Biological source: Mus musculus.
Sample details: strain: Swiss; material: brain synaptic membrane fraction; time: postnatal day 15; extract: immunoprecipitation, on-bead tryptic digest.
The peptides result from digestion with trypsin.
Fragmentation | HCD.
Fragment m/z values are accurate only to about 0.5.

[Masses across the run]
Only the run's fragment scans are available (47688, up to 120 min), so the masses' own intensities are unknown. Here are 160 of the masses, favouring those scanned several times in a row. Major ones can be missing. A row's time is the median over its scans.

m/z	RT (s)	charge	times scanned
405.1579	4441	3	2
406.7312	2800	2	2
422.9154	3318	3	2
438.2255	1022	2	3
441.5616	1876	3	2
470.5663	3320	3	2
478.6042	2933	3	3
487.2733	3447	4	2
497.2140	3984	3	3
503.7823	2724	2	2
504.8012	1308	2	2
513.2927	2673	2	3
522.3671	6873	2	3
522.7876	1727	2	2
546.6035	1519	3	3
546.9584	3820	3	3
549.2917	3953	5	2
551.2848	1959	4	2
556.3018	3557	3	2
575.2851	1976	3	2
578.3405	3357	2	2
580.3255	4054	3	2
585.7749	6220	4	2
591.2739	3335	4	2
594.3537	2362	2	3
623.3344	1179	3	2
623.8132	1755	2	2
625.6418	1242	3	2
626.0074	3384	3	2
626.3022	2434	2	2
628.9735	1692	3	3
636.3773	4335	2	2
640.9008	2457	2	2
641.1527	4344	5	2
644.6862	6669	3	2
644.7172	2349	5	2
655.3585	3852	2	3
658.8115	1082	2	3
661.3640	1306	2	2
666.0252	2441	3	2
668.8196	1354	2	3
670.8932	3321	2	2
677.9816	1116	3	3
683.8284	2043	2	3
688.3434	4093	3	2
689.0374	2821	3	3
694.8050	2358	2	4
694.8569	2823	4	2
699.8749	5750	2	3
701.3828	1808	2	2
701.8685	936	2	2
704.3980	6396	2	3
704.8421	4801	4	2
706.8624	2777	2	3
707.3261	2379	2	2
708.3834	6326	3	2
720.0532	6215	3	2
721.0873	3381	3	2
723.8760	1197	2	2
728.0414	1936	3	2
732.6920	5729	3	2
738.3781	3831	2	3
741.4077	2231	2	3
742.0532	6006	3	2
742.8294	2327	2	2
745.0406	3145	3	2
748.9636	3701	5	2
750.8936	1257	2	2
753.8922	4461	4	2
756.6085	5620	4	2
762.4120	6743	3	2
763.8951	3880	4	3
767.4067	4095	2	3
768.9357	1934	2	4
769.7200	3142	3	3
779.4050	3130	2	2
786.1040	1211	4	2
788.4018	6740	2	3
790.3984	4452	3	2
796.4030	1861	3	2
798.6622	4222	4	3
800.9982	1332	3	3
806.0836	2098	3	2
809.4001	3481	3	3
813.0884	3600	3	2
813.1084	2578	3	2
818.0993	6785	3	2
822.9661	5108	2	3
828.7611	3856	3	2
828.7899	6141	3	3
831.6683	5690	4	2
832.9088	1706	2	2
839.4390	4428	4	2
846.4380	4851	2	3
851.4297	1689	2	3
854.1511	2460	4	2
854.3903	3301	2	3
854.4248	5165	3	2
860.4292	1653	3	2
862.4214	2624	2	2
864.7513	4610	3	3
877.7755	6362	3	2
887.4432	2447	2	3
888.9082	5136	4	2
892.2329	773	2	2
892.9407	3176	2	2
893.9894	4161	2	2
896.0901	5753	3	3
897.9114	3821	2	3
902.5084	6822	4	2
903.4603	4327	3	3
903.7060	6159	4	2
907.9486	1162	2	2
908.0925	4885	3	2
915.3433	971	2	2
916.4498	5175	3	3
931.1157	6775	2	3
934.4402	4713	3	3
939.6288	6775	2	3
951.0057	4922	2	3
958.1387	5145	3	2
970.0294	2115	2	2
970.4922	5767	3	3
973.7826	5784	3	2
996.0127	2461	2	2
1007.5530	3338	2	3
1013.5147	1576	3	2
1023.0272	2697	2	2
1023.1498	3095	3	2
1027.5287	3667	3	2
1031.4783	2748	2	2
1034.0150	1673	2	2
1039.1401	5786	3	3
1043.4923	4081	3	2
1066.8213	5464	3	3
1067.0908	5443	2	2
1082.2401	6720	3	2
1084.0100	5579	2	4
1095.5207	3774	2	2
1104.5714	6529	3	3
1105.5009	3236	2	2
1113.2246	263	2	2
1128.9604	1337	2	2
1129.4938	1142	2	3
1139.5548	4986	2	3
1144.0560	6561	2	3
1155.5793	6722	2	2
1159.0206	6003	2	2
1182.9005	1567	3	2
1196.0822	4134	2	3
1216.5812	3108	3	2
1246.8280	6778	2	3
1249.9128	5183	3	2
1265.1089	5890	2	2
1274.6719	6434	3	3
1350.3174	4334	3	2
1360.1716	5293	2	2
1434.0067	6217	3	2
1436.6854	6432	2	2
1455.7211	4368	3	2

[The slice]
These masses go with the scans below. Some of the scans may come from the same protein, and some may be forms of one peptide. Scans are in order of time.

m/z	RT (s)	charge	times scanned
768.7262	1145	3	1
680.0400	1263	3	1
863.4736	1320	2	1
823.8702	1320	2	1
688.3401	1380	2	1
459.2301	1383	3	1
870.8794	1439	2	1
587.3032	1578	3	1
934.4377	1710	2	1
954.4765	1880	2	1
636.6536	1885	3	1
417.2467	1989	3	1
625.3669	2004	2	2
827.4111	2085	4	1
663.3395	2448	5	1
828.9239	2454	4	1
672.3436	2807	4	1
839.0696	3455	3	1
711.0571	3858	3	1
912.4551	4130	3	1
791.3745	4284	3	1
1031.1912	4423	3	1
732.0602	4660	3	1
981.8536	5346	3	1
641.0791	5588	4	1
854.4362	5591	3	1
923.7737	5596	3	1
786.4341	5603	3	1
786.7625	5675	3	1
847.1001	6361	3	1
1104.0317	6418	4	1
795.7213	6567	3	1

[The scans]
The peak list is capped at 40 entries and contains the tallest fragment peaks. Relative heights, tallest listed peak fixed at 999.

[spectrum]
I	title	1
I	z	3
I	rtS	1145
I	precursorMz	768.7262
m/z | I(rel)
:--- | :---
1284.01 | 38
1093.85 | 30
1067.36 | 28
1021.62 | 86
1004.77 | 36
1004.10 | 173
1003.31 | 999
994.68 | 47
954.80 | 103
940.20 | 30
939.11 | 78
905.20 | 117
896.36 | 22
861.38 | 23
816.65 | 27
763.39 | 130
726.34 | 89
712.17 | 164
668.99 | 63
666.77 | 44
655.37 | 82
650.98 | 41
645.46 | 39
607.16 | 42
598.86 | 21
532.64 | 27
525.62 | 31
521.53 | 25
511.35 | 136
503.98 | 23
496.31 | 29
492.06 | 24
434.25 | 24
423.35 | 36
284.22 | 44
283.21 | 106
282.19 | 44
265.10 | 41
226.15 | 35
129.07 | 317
Leading candidate: GNKPVSYEEAHAPHYIAHRK (very likely, 90%)
Peak annotations: y1-H2O at 129.07 | b3-H2O at 282.19 | b3-NH3 at 283.21 | y3-NH3 at 423.35 | b5 at 496.31 | y4 at 511.35 | y11++ at 650.98 | y18+++ at 712.17 | y14++ at 861.38 | y15++ at 905.20 | y16++ at 954.80 | y17++ at 1003.31 | y8 at 1021.62 | y18++ at 1067.36

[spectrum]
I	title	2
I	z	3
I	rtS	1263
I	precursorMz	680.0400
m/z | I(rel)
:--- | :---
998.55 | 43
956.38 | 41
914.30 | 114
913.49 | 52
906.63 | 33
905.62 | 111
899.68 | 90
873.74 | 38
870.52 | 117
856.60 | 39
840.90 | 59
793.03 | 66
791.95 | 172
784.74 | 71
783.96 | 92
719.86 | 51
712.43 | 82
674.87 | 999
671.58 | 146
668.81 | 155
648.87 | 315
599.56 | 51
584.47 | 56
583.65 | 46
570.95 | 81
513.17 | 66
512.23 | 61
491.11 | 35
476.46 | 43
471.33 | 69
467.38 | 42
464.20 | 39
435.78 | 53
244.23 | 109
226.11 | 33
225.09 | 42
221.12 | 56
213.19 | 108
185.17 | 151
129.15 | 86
Leading candidate: VIDKGPGGGSTAQGTGALARPK (very likely, 90%)
Peak annotations: y1-H2O at 129.15 | a2 at 185.17 | b2 at 213.19 | y2 at 244.23 | y9++ at 435.78 | y4 at 471.33 | b11-H2O++ at 476.46 | y5 at 584.47 | y14-H2O++ at 648.87 | y7 at 712.43 | y18++ at 791.95 | y9 at 870.52 | y20++ at 913.49 | y10 at 998.55

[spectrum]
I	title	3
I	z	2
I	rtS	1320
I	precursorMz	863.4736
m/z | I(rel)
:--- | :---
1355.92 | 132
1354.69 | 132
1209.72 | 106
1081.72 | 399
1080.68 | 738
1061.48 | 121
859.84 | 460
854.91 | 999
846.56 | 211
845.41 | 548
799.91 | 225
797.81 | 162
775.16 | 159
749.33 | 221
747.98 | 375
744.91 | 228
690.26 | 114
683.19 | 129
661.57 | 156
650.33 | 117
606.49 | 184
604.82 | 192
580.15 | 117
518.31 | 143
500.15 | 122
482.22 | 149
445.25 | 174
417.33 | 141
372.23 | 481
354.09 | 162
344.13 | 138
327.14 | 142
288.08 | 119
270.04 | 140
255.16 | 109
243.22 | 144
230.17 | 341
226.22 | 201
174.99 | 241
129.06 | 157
Leading candidate: SSIETKPDASPQLPKK (very likely, 90%)
Peak annotations: y1-H2O at 129.06 | b2 at 174.99 | b3-H2O at 270.04 | b3 at 288.08 | y3 at 372.23 | b4 at 417.33 | b5-H2O at 500.15 | b5 at 518.31 | y11++ at 604.82 | precursor-H2O++ at 854.91 | y10 at 1080.68 | y10 M+1 at 1081.72 | b13 at 1354.69

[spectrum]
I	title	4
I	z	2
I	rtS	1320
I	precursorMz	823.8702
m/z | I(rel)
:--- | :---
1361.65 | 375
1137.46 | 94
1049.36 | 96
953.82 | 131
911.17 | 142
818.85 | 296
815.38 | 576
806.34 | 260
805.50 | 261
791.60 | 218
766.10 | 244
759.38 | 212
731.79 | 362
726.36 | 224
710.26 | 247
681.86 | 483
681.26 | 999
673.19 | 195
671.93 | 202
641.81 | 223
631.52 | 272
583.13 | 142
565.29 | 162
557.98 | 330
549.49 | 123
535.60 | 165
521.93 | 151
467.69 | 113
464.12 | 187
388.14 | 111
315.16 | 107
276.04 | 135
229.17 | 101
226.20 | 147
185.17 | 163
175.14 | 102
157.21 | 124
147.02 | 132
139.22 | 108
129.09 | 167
Leading candidate: SPTPQNQDGDTMVEK (likely, 70%) or something else (long shot, 30%)
Peak annotations: y1-H2O at 129.09 | y1 at 147.02 | a2 at 157.21 | b2 at 185.17 | y2 at 276.04 | y12++ at 681.26 | y13++ at 731.79 | y12 at 1361.65

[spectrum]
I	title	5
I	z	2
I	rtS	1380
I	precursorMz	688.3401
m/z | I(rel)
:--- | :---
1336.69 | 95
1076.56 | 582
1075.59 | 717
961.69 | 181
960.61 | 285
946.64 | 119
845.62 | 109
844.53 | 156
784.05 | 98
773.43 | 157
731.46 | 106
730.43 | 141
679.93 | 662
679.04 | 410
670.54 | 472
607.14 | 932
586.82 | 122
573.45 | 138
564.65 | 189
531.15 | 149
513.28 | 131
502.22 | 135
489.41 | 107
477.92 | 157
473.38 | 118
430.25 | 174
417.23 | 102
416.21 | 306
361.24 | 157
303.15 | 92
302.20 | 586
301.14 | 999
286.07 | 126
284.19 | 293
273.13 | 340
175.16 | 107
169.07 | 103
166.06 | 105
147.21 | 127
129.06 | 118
Leading candidate: YHDTELQKWR (near certain, 99%)
Peak annotations: y1 at 175.16 | a2 at 273.13 | b2 at 301.14 | y2 at 361.24 | b3 at 416.21 | b3 M+1 at 417.23 | y6++ at 430.25 | y3 at 489.41 | y9++ at 607.14 | precursor-H2O++ at 679.04 | y5 at 730.43 | y7 at 960.61 | y7 M+1 at 961.69 | y8 at 1075.59 | y8 M+1 at 1076.56

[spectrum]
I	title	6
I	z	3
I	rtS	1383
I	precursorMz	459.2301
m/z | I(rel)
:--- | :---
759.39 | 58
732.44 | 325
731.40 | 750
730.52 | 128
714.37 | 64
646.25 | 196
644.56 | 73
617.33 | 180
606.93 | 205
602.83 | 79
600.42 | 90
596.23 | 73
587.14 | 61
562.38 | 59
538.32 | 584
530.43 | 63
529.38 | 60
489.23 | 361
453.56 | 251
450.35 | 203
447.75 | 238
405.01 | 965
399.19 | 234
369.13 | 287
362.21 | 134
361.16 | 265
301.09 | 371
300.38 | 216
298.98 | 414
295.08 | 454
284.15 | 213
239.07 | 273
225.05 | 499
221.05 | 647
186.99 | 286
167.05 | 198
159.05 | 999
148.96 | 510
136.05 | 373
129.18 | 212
The same neutral mass as scan 5, in a different charge state and at about the same time. Recurring here: scan 5's b2, y2, y3, y5 and y9++.
Leading candidate: YHDTELQKWR (near certain, 99%)
Peak annotations: imm. Y at 136.05 | imm. W at 159.05 | b2 at 301.09 | y2 at 361.16 | y9+++ at 405.01 | precursor-H2O+++ at 453.56 | y3 at 489.23 | y8-H2O++ at 529.38 | y8++ at 538.32 | y4-NH3 at 600.42 | y9++ at 606.93 | y4 at 617.33 | b5 at 646.25 | y5 at 730.52 | b6 at 759.39

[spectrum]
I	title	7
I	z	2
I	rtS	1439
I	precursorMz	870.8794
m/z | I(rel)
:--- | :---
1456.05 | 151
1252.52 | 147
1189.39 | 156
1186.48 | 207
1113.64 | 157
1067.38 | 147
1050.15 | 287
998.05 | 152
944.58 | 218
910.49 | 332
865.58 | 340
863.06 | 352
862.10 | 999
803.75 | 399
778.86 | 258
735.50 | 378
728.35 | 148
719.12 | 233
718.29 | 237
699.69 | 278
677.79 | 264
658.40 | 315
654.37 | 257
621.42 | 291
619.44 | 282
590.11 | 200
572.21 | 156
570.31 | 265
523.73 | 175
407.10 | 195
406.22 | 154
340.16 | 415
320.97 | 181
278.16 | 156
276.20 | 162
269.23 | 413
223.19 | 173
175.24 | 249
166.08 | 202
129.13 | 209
Leading candidate: MHASYQETQQMQMK (very likely, 90%)
Peak annotations: y1-H2O at 129.13 | b2 at 269.23 | y2 at 278.16 | b3 at 340.16 | y3 at 406.22 | b5-H2O at 572.21 | b5 at 590.11 | b6 at 718.29 | precursor-H2O++ at 862.10 | b10-H2O at 1186.48

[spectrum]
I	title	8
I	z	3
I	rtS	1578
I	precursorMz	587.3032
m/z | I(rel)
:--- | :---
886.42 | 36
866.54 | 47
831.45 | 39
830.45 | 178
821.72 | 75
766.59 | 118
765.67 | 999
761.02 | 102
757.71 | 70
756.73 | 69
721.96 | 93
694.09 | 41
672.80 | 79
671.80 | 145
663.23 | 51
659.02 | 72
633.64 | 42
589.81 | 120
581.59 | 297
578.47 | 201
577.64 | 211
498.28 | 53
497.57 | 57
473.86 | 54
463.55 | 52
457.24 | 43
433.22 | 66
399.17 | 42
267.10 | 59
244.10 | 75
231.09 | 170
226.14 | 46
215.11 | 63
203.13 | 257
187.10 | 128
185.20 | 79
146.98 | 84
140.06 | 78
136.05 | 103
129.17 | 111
Leading candidate: TESTYLAEIHRQSPK (very likely, 95%)
Peak annotations: y1-H2O at 129.17 | imm. Y at 136.05 | y1 at 146.98 | a2 at 203.13 | y2-H2O at 226.14 | b2 at 231.09 | y2 at 244.10 | y7++ at 433.22 | y10++ at 589.81 | y11++ at 671.80 | y12++ at 721.96 | y13++ at 765.67

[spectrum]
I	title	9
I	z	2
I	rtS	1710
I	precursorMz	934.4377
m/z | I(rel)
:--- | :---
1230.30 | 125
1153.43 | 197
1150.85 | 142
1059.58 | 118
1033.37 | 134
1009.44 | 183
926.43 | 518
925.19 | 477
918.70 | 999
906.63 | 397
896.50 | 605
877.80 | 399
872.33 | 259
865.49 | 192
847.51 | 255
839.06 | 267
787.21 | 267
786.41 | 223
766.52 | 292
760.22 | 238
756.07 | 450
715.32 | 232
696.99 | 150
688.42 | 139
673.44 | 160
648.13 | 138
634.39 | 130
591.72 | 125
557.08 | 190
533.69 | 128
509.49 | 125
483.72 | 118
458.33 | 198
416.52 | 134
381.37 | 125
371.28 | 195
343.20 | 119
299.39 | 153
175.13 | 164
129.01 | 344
Leading candidate: WRDAADAEEAHAEGLAR (very likely, 90%)
Peak annotations: y1 at 175.13 | b2 at 343.20 | y4 at 416.52 | b3 at 458.33 | b6 at 715.32 | b7 at 786.41 | b16++ at 847.51 | precursor-H2O++ at 925.19 | y11 at 1153.43

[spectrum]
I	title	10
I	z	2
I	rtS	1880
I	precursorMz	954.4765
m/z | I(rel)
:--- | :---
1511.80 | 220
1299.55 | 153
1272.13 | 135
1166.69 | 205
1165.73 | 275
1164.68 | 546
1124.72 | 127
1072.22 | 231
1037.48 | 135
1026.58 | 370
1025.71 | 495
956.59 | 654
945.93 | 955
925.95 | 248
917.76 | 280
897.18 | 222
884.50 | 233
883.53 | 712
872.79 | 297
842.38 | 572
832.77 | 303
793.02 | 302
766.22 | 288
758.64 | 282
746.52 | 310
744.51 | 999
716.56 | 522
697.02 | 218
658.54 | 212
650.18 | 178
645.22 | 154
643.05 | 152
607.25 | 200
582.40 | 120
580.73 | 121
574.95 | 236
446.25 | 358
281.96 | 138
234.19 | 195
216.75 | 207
Leading candidate: RSSDQAVPAIPTSNSYSK (very likely, 90%)
Peak annotations: y2 at 234.19 | b4 at 446.25 | a7 at 716.56 | b7 at 744.51 | y16++ at 832.77 | y8 at 883.53 | y8 M+1 at 884.50 | precursor-H2O++ at 945.93 | b10 at 1025.71 | b10 M+1 at 1026.58 | y11 at 1164.68 | y11 M+1 at 1165.73 | b15 at 1511.80

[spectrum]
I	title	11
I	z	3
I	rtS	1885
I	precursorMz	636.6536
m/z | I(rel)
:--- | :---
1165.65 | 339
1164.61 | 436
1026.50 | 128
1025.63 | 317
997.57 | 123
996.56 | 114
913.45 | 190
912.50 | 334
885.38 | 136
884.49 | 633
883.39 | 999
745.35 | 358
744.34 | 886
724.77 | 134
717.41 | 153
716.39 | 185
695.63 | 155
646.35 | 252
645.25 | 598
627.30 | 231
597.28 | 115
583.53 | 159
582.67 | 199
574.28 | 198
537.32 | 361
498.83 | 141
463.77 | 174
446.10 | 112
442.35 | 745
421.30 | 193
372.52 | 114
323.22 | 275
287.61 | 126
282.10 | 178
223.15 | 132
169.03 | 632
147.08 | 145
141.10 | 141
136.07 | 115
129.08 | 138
The same neutral mass as scan 10, in a different charge state and at about the same time. Shared peaks include that scan's b4, b7, b10, y8 and y11.
Leading candidate: RSSDQAVPAIPTSNSYSK (very likely, 90%)
Peak annotations: a1 or y1-H2O at 129.08 | imm. Y at 136.07 | y1 at 147.08 | b5++ at 287.61 | b6++ at 323.22 | b8++ at 421.30 | y8++ at 442.35 | b4 at 446.10 | y9++ at 498.83 | b5 at 574.28 | y11++ at 582.67 | b6-H2O at 627.30 | b6 at 645.25 | b6 M+1 at 646.35 | a7 at 716.39 | b7 at 744.34 | b7 M+1 at 745.35 | y8 at 883.39 | y8 M+1 at 884.49 | b9 at 912.50 | b9 M+1 at 913.45 | y9 at 996.56 | b10 at 1025.63 | b10 M+1 at 1026.50 | y11 at 1164.61 | y11 M+1 at 1165.65

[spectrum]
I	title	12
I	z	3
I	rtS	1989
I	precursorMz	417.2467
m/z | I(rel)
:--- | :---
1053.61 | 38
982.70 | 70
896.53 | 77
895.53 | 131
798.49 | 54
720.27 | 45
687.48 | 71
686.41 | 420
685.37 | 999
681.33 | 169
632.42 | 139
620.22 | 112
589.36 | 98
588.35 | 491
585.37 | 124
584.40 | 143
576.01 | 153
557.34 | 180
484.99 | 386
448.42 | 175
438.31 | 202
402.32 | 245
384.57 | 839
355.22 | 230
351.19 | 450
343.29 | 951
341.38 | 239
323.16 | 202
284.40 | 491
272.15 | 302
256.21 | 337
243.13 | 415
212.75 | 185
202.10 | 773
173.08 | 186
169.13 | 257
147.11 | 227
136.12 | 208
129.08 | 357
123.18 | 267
Leading candidate: VPASPLPGLDRK (near certain, 99%)
Peak annotations: y1-H2O at 129.08 | y1 at 147.11 | a2 at 169.13 | y6++ at 343.29 | b8-H2O++ at 351.19 | b4 at 355.22 | y11+++ at 384.57 | y8++ at 448.42 | y11++ at 576.01 | y5 at 588.35 | y5 M+1 at 589.36 | y6 at 685.37 | y6 M+1 at 686.41 | y7 at 798.49 | y8 at 895.53 | y8 M+1 at 896.53 | y9 at 982.70 | y10 at 1053.61

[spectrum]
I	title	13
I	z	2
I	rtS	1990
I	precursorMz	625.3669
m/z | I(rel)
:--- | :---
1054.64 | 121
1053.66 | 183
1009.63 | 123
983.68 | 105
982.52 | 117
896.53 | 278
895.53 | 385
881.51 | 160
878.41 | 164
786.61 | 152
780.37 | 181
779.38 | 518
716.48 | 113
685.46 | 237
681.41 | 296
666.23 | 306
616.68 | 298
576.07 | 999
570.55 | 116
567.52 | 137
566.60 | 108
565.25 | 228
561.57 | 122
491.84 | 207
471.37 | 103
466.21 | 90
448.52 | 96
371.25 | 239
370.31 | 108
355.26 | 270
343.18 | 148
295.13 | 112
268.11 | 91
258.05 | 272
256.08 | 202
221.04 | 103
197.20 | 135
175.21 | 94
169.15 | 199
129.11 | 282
Same neutral mass as scan 12, at another charge and at about the same time. Shared peaks include scan 12's b4, y6, y6++, y8, y8++, y9, y10 and y11++.
Leading candidate: VPASPLPGLDRK (very likely, 90%)
Peak annotations: y1-H2O at 129.11 | a2 at 169.15 | b2 at 197.20 | b3 at 268.11 | y6++ at 343.18 | b4 at 355.26 | y8++ at 448.52 | y9++ at 491.84 | b6 at 565.25 | y11++ at 576.07 | precursor-H2O++ at 616.68 | y6 at 685.46 | y8 at 895.53 | y8 M+1 at 896.53 | y9 at 982.52 | y10 at 1053.66 | y10 M+1 at 1054.64

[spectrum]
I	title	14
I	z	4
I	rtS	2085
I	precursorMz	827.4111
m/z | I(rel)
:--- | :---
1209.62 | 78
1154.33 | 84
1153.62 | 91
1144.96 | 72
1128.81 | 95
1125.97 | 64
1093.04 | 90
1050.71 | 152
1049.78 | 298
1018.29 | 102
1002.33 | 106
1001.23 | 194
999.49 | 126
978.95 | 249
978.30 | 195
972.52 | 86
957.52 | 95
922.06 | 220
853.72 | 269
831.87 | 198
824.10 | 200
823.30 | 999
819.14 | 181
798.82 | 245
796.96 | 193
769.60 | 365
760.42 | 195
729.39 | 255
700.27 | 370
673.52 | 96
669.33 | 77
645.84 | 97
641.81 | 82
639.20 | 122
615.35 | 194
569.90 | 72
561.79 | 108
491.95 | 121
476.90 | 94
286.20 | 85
Leading candidate: DSTAPQRVPVASPSAHNISSSSGAPDRTNFPR (very likely, 90%)
Peak annotations: b3-H2O at 286.20 | b9++ at 476.90 | b11++ at 561.79 | y17+++ at 615.35 | y20+++ at 700.27 | y21+++ at 729.39 | precursor-H2O++++ at 823.30 | y16++ at 853.72 | y17++ at 922.06 | y18++ at 957.52 | y28+++ at 978.30 | y19++ at 1001.23 | y20++ at 1049.78 | y21++ at 1093.04 | y22++ at 1128.81 | b12 at 1209.62

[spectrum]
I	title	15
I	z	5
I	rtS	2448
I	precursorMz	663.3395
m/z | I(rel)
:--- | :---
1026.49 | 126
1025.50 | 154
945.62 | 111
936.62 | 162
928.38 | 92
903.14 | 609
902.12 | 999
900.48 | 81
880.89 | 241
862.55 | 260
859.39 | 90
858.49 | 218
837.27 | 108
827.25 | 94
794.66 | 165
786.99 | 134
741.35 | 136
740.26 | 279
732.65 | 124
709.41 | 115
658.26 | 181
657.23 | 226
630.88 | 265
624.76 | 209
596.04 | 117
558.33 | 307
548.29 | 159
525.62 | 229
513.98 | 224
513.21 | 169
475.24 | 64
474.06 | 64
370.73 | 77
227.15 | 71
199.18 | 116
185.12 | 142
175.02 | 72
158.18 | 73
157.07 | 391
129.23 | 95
Leading candidate: RPHAHLRVPHLEEVMSPVTTPTDEDVGHR (very likely, 90%)
Peak annotations: a1 at 129.23 | y1-H2O at 157.07 | y1 at 175.02 | y3++ at 185.12 | b8-H2O++ at 475.24 | y9++ at 513.21 | y15+++ at 548.29 | b14+++ at 558.33 | b16+++ at 630.88 | b13++ at 786.99 | y7 at 827.25 | b15++ at 902.12 | y8 at 928.38 | b16-H2O++ at 936.62 | b16++ at 945.62 | y9 at 1025.50 | y9 M+1 at 1026.49

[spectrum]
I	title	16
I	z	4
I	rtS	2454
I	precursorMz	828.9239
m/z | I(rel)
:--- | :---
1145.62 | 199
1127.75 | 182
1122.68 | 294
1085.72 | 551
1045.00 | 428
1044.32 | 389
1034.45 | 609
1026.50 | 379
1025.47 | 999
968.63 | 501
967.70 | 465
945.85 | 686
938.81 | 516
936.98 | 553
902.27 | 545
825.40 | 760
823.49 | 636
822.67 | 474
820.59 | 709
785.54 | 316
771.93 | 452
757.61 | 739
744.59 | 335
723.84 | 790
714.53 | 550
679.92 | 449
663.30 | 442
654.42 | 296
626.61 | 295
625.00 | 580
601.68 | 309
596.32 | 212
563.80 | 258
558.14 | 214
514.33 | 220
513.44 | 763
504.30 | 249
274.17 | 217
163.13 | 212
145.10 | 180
Same neutral mass as scan 15, at another charge and at about the same time. The peaks in common include that scan's b14+++, b15++, b16++, y9 and y9++.
Leading candidate: RPHAHLRVPHLEEVMSPVTTPTDEDVGHR (very likely, 90%)
Peak annotations: y14+++ or y9-H2O++ at 504.30 | y9++ at 513.44 | b14+++ at 558.14 | y10++ at 563.80 | b10++ or b15+++ at 601.68 | b17+++ at 663.30 | b15++ at 902.27 | b16++ at 945.85 | b8 at 967.70 | y9 at 1025.47 | y9 M+1 at 1026.50

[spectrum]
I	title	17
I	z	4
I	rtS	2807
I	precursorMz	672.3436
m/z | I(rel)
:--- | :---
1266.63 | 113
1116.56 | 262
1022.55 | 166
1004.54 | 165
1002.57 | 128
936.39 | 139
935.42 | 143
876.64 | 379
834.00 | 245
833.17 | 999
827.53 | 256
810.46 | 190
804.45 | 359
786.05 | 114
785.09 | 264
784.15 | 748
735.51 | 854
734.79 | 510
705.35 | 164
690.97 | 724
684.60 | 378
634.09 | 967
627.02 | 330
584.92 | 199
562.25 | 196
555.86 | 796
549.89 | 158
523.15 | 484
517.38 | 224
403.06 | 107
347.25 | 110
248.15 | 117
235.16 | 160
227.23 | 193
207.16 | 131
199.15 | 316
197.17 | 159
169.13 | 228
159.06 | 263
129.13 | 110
Leading candidate: VPHLEEVMSPVTTPTDEDVGHRIK (very likely, 90%)
Peak annotations: y1-H2O at 129.13 | a2 at 169.13 | b2 at 197.17 | b7++ at 403.06 | y15+++ at 555.86 | y16+++ at 584.92 | y11++ at 634.09 | y12++ at 684.60 | b6 at 705.35 | y13++ at 734.79 | y14++ at 784.15 | b7 at 804.45 | y15++ at 833.17 | y16++ at 876.64 | b8 at 935.42 | b9-H2O at 1004.54 | b9 at 1022.55 | y11 at 1266.63

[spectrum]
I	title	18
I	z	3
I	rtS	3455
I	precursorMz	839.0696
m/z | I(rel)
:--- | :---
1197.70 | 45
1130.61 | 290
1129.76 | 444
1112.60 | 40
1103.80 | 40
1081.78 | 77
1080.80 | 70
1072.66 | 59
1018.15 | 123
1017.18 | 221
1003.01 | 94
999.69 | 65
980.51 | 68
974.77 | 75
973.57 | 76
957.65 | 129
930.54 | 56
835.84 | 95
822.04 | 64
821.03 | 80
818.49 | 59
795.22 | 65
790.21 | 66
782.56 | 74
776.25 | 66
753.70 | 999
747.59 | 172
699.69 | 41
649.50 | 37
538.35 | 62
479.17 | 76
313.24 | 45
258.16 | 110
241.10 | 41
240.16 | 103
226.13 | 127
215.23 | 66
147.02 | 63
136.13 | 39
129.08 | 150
Leading candidate: EQPQSSSGESWELLPGKEELER (very likely, 90%)
Peak annotations: b2-H2O at 240.16 | b2 at 258.16 | y17+++ at 649.50 | y20-H2O+++ at 747.59 | y20+++ at 753.70 | y8 at 957.65 | y17++ at 973.57 | y18++ at 1017.18 | y20++ at 1129.76

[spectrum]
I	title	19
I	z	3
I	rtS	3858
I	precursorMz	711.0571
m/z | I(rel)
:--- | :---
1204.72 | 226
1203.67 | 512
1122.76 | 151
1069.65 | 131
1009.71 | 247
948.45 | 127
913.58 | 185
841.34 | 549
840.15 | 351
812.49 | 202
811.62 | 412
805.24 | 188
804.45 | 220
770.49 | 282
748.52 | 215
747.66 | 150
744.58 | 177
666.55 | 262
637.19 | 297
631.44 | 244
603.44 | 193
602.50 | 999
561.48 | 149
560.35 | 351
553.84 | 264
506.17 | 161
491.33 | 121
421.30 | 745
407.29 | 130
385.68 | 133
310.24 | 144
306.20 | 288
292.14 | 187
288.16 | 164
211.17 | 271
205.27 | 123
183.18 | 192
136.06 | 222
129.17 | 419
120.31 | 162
Leading candidate: FGTFALYKPPPAPLAPSTAGK (near certain, 99%)
Peak annotations: y1-H2O at 129.17 | imm. Y at 136.06 | b2 at 205.27 | b3-H2O at 288.16 | b3 at 306.20 | y9++ at 421.30 | b5-H2O at 506.17 | y12++ at 553.84 | y6 at 560.35 | y6 M+1 at 561.48 | y13++ at 602.50 | y7 at 631.44 | y14++ at 666.55 | y8 at 744.58 | y16++ at 804.45 | y17++ at 840.15 | y9 at 841.34 | y18++ at 913.58 | y11 at 1009.71 | b10 at 1122.76 | y13 at 1203.67 | y13 M+1 at 1204.72

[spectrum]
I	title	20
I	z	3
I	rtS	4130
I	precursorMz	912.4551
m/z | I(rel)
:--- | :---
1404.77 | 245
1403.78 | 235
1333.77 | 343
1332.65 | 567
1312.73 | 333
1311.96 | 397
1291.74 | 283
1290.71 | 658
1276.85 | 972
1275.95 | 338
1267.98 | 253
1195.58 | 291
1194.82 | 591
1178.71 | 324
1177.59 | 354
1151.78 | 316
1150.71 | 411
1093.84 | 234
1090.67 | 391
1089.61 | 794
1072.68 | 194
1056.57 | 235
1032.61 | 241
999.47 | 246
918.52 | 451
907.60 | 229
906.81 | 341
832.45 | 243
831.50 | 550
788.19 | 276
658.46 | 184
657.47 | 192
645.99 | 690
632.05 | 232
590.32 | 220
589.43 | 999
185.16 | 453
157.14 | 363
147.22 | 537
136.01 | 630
Leading candidate: IAYSDEVRNELLGDAGNSSENQLIK (near certain, 99%)
Peak annotations: imm. Y at 136.01 | y1 at 147.22 | a2 at 157.14 | b2 at 185.16 | b10++ at 589.43 | b11++ at 645.99 | b14++ at 788.19 | y7 at 831.50 | y7 M+1 at 832.45 | precursor-H2O+++ at 906.81 | y8 at 918.52 | y9 at 1032.61 | y10 at 1089.61 | y10 M+1 at 1090.67 | y20++ at 1093.84 | b10 at 1177.59 | b10 M+1 at 1178.71 | y22++ at 1194.82 | y23++ at 1275.95 | b11 at 1290.71 | b11 M+1 at 1291.74 | y24++ at 1311.96 | y13 at 1332.65 | y13 M+1 at 1333.77 | b12 at 1403.78 | b12 M+1 at 1404.77

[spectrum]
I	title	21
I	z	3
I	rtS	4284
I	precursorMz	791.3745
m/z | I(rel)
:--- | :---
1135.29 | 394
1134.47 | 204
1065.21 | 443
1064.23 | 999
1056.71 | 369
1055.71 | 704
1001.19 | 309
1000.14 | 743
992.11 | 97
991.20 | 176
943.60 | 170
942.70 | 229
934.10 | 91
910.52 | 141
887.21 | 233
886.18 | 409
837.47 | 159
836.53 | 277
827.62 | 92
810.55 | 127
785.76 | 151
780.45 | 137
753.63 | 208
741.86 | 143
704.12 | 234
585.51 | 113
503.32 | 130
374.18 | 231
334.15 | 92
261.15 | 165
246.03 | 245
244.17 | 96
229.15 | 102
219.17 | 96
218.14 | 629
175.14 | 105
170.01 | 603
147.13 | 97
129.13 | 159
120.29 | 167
Leading candidate: NMQDLVEDFKNKYEDEINK (near certain, 99%)
Peak annotations: imm. F at 120.29 | y1-H2O at 129.13 | y1 at 147.13 | a2 at 218.14 | b2-NH3 at 229.15 | y2-NH3 at 244.17 | b2 at 246.03 | y2 at 261.15 | y3 or b3 at 374.18 | y4 at 503.32 | y18+++ at 753.63 | y13++ at 836.53 | y14++ at 886.18 | y7 at 910.52 | y15++ at 942.70 | y16++ or b16++ at 1000.14 | y17++ at 1064.23 | y9-H2O at 1134.47

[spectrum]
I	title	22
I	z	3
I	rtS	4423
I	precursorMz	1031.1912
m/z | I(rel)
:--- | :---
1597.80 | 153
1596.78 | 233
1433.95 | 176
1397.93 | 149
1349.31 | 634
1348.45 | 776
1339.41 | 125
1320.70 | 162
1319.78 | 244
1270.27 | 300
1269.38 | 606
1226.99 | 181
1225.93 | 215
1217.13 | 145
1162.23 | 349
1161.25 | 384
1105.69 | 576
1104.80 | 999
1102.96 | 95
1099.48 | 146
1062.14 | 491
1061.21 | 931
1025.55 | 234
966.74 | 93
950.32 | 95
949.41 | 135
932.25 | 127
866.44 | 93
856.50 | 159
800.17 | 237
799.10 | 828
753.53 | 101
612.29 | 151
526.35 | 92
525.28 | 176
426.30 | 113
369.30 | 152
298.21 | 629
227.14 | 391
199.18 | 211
Leading candidate: LLAVGTSEISPQAIDPHAEGQIGQMAAMQK (very likely, 90%)
Peak annotations: a2 at 199.18 | b2 at 227.14 | b3 at 298.21 | a4 at 369.30 | a5 at 426.30 | y15++ at 799.10 | b9-H2O at 866.44 | y27+++ at 932.25 | precursor-H2O+++ at 1025.55 | y20++ at 1061.21 | y21++ at 1104.80 | y22++ at 1161.25 | y23++ at 1225.93 | y24++ at 1269.38 | y25++ at 1319.78 | y26++ at 1348.45 | y27++ at 1397.93 | y15 at 1596.78 | y15 M+1 at 1597.80

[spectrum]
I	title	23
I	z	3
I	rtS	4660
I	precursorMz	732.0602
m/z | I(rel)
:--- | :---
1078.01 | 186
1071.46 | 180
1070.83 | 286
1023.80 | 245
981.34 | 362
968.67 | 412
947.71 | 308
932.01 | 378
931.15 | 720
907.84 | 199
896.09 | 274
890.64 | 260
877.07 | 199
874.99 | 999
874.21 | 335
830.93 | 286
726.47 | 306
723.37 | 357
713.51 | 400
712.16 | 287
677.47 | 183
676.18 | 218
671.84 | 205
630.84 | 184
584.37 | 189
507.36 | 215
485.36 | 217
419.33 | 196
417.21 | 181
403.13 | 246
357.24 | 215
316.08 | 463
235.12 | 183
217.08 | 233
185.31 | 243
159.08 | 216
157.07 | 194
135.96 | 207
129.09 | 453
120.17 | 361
Leading candidate: FSVISSEDFDQELIVKPIK (near certain, 99%)
Peak annotations: imm. F at 120.17 | y1-H2O at 129.09 | b2-H2O at 217.08 | b2 at 235.12 | b3-H2O at 316.08 | y3 at 357.24 | y4 at 485.36 | y5 at 584.37 | y12++ at 723.37 | precursor-H2O+++ at 726.47 | y14++ at 830.93 | y15++ at 874.21 | y16++ at 931.15

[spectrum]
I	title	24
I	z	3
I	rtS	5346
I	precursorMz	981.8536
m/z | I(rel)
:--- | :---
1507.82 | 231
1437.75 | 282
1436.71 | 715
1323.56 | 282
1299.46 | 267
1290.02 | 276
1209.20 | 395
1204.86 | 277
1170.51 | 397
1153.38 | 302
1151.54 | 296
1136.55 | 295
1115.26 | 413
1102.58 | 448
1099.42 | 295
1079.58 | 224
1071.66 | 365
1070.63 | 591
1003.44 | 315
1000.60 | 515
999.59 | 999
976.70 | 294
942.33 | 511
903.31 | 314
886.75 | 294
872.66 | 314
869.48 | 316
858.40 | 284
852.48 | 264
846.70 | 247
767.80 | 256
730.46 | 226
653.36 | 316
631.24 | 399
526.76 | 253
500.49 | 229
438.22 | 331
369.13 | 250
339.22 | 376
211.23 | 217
Leading candidate: VNHMPSTVDVATALPLQVAPTAVPMDLR (very likely, 90%)
Peak annotations: y9++ at 500.49 | y5 at 631.24 | y6 at 730.46 | b15++ at 767.80 | y16++ at 846.70 | y9 at 999.59 | y9 M+1 at 1000.60 | y10 at 1070.63 | y10 M+1 at 1071.66 | b11 at 1151.54 | b13 at 1323.56 | b14 at 1436.71 | b14 M+1 at 1437.75 | y14 at 1507.82

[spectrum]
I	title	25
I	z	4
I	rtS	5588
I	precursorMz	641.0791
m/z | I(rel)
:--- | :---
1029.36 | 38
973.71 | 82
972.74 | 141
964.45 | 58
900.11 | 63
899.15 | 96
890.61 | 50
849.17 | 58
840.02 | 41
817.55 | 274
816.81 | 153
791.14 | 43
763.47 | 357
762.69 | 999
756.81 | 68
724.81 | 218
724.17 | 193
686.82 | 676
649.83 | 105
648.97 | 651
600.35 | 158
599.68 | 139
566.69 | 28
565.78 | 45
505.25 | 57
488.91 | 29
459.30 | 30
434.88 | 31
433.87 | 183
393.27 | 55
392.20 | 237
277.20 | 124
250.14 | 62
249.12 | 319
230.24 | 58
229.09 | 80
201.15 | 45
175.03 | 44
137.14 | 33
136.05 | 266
Leading candidate: LYDLLFTNSPFLRDFMEQRR (near certain, 99%)
Peak annotations: imm. Y at 136.05 | y1 at 175.03 | a2 at 249.12 | b2 at 277.20 | b3 at 392.20 | b3 M+1 at 393.27 | y6++ or b7++ at 433.87 | y3 at 459.30 | b4 at 505.25 | y14+++ at 599.68 | b5-H2O at 600.35 | y15+++ at 648.97 | y16+++ at 686.82 | y17+++ at 724.17 | y18+++ at 762.69 | b13++ at 791.14 | y19+++ at 816.81 | y14++ at 899.15 | y7-NH3 at 964.45 | y15++ at 972.74 | y16++ at 1029.36

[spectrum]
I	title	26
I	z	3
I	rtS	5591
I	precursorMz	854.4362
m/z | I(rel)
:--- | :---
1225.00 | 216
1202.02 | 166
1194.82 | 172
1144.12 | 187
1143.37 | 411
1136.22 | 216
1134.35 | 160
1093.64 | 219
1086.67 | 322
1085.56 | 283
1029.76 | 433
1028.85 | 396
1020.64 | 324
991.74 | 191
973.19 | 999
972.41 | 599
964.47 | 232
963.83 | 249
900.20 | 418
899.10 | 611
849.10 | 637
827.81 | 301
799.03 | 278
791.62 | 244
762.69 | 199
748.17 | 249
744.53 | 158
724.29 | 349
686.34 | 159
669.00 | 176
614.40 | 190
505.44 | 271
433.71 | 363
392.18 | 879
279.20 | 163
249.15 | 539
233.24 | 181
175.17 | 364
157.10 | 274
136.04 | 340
The same neutral mass as scan 25, at another charge and at about the same time. The peaks in common include that scan's b3, b4, y1, y14++, y15++, y16+++, y17+++ and y18+++.
Leading candidate: LYDLLFTNSPFLRDFMEQRR (near certain, 99%)
Peak annotations: imm. Y at 136.04 | y1-H2O at 157.10 | y1 at 175.17 | a2 at 249.15 | b3 at 392.18 | y6++ or b7++ at 433.71 | b4 at 505.44 | y16+++ at 686.34 | y17+++ at 724.29 | y11++ at 748.17 | y18+++ at 762.69 | y12++ at 791.62 | y14++ at 899.10 | y7-NH3 at 964.47 | y15++ at 972.41 | y16++ at 1028.85 | y17++ at 1085.56 | y18-H2O++ at 1134.35 | y18++ at 1143.37 | y19++ at 1225.00

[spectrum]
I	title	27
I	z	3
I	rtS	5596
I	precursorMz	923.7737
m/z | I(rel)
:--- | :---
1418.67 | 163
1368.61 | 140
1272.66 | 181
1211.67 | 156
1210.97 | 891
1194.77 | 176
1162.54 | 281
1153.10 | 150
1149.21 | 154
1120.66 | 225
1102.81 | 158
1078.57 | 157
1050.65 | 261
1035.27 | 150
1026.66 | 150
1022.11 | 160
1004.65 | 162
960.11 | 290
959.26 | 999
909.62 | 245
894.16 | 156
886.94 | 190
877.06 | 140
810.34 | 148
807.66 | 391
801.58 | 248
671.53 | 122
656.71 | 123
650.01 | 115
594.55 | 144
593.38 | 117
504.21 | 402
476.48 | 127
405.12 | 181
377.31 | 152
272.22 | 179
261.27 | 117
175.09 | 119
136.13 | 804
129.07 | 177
Leading candidate: DAYPGSYVPTVFENYTASFEIDKR (very likely, 90%)
Peak annotations: imm. Y at 136.13 | y1 at 175.09 | b5 at 504.21 | y13-H2O++ or y21-H2O+++ at 801.58 | y6 or y21+++ at 807.66 | y13++ at 810.34 | y16++ at 959.26 | y20-H2O++ at 1153.10 | y20++ at 1162.54 | y21++ at 1210.97 | y10-H2O at 1211.67

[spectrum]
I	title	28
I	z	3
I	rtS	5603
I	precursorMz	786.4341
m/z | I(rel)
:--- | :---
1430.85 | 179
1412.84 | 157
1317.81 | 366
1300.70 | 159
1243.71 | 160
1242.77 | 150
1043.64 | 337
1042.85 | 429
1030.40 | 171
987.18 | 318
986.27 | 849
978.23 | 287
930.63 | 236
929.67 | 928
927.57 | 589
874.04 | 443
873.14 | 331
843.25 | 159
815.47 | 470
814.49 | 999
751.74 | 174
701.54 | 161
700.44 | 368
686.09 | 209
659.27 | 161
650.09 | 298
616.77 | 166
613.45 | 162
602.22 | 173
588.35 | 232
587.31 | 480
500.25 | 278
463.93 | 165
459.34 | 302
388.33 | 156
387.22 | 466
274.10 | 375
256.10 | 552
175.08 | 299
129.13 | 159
Leading candidate: SSVLLLDQMKDSLINLQNGIR (near certain, 99%)
Peak annotations: y1 or b2 at 175.08 | b3-H2O at 256.10 | b3 at 274.10 | b4 at 387.22 | b4 M+1 at 388.33 | y4 at 459.34 | b5 at 500.25 | y5 at 587.31 | y5 M+1 at 588.35 | b6 at 613.45 | b12++ at 659.27 | y12++ at 686.09 | y6 at 700.44 | y6 M+1 at 701.54 | y13++ or y20-H2O+++ at 751.74 | y7 at 814.49 | y15++ at 873.14 | y8 at 927.57 | y16++ at 929.67 | y17++ at 986.27 | y18++ at 1042.85 | y11 at 1242.77 | b12-NH3 at 1300.70 | b12 at 1317.81 | b13-H2O at 1412.84 | b13 at 1430.85

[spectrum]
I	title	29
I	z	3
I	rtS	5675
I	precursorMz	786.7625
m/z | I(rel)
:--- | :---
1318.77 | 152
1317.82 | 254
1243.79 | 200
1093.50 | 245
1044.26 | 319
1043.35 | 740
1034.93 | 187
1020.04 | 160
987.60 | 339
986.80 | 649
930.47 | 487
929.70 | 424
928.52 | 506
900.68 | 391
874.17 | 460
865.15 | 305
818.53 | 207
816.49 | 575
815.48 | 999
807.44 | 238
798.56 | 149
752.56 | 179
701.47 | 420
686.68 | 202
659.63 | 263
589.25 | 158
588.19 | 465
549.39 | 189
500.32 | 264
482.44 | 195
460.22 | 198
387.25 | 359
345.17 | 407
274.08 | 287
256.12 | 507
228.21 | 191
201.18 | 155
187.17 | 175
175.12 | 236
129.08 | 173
Relative to scan 28, the neutral mass is about 0.99 Da heavier. Recurring here: scan 28's b3, b4, b5, b12, b12++ and y18++.
Leading candidate: SSVLLLDQMKDSLINLQN(+0.98)GIR (near certain, 98%)
Peak annotations: y1 or b2 at 175.12 | b3-H2O at 256.12 | b3 at 274.08 | y3 at 345.17 | b4 at 387.25 | y4 at 460.22 | b5 at 500.32 | b10-H2O++ at 549.39 | y5 at 588.19 | y5 M+1 at 589.25 | b12++ at 659.63 | y12++ at 686.68 | y6 at 701.47 | y7 at 815.48 | y7 M+1 at 816.49 | y8 at 928.52 | y16++ at 930.47 | y17++ at 986.80 | y18++ at 1043.35 | y11 at 1243.79 | b12 at 1317.82 | b12 M+1 at 1318.77

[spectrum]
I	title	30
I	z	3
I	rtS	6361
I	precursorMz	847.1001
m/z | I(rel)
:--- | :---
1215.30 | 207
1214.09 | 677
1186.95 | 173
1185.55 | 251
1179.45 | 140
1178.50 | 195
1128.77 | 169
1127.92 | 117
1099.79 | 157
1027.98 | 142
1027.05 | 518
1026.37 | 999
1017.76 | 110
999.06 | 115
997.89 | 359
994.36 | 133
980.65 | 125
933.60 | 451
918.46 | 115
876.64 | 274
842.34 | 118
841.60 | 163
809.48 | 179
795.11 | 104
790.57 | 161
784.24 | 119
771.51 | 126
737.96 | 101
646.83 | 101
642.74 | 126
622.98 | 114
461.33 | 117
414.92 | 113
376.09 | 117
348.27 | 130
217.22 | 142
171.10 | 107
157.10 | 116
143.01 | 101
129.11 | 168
Leading candidate: IGGGGFGEIYDALDMLTRENVALK (very likely, 90%)
Peak annotations: y1-H2O at 129.11 | a2 or b4++ at 143.01 | b2 at 171.10 | a6 at 461.33 | y22+++ at 790.57 | y14++ at 795.11 | y23+++ at 809.48 | y15++ at 876.64 | y17++ at 997.89 | y18++ at 1026.37 | y19++ at 1099.79 | y20++ at 1127.92 | y22++ at 1185.55 | y23++ at 1214.09

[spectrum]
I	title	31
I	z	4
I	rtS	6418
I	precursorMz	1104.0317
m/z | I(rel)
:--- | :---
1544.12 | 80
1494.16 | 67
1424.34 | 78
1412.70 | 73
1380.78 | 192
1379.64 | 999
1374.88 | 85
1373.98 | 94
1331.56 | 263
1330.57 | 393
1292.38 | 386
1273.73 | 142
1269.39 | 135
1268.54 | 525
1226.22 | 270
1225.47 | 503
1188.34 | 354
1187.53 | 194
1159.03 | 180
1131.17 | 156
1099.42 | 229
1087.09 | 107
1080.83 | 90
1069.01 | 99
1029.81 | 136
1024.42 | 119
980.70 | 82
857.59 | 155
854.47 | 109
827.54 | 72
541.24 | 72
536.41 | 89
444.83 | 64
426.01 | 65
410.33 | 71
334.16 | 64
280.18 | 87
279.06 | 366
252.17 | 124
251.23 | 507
Leading candidate: MFFDAELSQMQTHVSDTSVVLSMDNNRNLDLDSIIAEVK (very likely, 90%)
Peak annotations: a2 at 251.23 | b2 at 279.06 | b3 at 426.01 | b7 at 854.47 | y15++ at 857.59 | y17++ at 980.70 | y18++ at 1024.42 | b19-H2O++ at 1069.01 | y19++ at 1080.83 | y32+++ at 1187.53 | y23++ at 1273.73 | b12-NH3 at 1412.70 | y26++ at 1424.34

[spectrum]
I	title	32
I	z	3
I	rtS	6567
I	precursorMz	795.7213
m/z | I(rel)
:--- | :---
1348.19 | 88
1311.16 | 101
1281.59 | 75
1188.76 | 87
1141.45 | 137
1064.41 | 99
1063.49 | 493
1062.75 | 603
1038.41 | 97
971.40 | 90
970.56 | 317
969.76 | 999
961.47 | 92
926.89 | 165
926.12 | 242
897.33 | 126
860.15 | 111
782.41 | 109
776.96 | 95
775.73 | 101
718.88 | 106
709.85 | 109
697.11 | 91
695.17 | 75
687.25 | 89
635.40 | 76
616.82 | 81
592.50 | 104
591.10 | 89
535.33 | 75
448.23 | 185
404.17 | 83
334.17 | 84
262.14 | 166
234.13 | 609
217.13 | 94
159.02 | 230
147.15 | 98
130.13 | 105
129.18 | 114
Leading candidate: NFWSGLEDYFRHLETELTK (near certain, 99%)
Peak annotations: y1-H2O at 129.18 | y1 at 147.15 | imm. W at 159.02 | a2 at 234.13 | b2 at 262.14 | b3 at 448.23 | b4 at 535.33 | y11++ at 718.88 | y15++ at 926.12 | y16++ at 969.76 | y8 at 970.56 | y8 M+1 at 971.40 | y17++ at 1062.75

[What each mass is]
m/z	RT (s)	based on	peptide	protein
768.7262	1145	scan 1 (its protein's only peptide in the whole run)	GNKPVSYEEAHAPHYIAHRK	Mrps24 (rests on one peptide)
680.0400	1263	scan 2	VIDKGPGGGSTAQGTGALARPK	Npcd
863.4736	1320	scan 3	SSIETKPDASPQLPKK	Gramd1b
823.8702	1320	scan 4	SPTPQNQDGDTMVEK (uncertain)	Gramd1b, if the peptide is right
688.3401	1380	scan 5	YHDTELQKWR	Gramd1b
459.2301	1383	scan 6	YHDTELQKWR	Gramd1b
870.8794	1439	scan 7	MHASYQETQQMQMK	Ktn1
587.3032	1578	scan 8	TESTYLAEIHRQSPK	Gramd1b
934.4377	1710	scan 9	WRDAADAEEAHAEGLAR	Pja1
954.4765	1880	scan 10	RSSDQAVPAIPTSNSYSK	Mark2
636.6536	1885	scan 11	RSSDQAVPAIPTSNSYSK	Mark2
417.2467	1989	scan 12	VPASPLPGLDRK	Mark2
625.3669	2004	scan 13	VPASPLPGLDRK	Mark2
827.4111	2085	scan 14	DSTAPQRVPVASPSAHNISSSSGAPDRTNFPR	a variant or close relative of Mark2
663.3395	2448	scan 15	RPHAHLRVPHLEEVMSPVTTPTDEDVGHR	Gramd1b
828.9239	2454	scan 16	RPHAHLRVPHLEEVMSPVTTPTDEDVGHR	Gramd1b
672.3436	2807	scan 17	VPHLEEVMSPVTTPTDEDVGHRIK	Gramd1b
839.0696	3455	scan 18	EQPQSSSGESWELLPGKEELER	Pja1
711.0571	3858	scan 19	FGTFALYKPPPAPLAPSTAGK	Npcd
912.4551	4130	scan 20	IAYSDEVRNELLGDAGNSSENQLIK	a variant or close relative of Vti1a
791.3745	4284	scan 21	NMQDLVEDFKNKYEDEINK	KRT5 of Homo sapiens (or a close relative), a contaminant
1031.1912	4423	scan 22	LLAVGTSEISPQAIDPHAEGQIGQMAAMQK	Ttbk2
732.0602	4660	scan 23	FSVISSEDFDQELIVKPIK	Tecpr2
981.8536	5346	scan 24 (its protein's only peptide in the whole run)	VNHMPSTVDVATALPLQVAPTAVPMDLR	Hdac4 (rests on one peptide)
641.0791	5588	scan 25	LYDLLFTNSPFLRDFMEQRR	Gramd1b
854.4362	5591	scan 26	LYDLLFTNSPFLRDFMEQRR	Gramd1b
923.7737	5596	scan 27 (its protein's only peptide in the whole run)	DAYPGSYVPTVFENYTASFEIDKR	Rnd2 (rests on one peptide)
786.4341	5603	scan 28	SSVLLLDQMKDSLINLQNGIR	Gramd1b
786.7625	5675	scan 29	SSVLLLDQMKDSLINLQN(+0.98)GIR	Gramd1b
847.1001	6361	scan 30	IGGGGFGEIYDALDMLTRENVALK	Ttbk2
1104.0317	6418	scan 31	MFFDAELSQMQTHVSDTSVVLSMDNNRNLDLDSIIAEVK	KRT5 of Homo sapiens (or a close relative), a contaminant
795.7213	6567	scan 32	NFWSGLEDYFRHLETELTK	Gramd1b

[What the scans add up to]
- Scans 2 and 19: 2 peptides of Neuronal pentraxin with chromo domain (Npcd, Q6TKP2). These scans cover residues 180-201 and 229-249 of its 672 residues.
- Scans 3, 5, 6, 8, 15, 16, 17, 25, 26, 28, 29 and 32: 8 peptides of Protein Aster-B (Gramd1b, Q80TI0). These scans cover residues 265-280, 388-407, 519-552, 566-596, 688-697 and 702-722 of its 738 residues. Scan 4 may belong here too.
- Scans 9 and 18: 2 peptides of E3 ubiquitin-protein ligase Praja-1 (Pja1, O55176). These scans cover residues 244-260 and 335-356 of its 578 residues.
- Scans 10, 11, 12, 13 and 14: 3 peptides of Serine/threonine-protein kinase MARK2 (Mark2, Q05512) or of its close relatives.
- Scans 21 and 31: 2 peptides of Keratin, type II cytoskeletal 5 (KRT5, P13647, Homo sapiens), a common contaminant. These scans cover residues 246-264 and 305-343 of its 590 residues.
- Scans 22 and 30: 2 peptides of Tau-tubulin kinase 2 (Ttbk2, Q3UVR3). These scans cover residues 27-50 and 845-874 of its 1243 residues.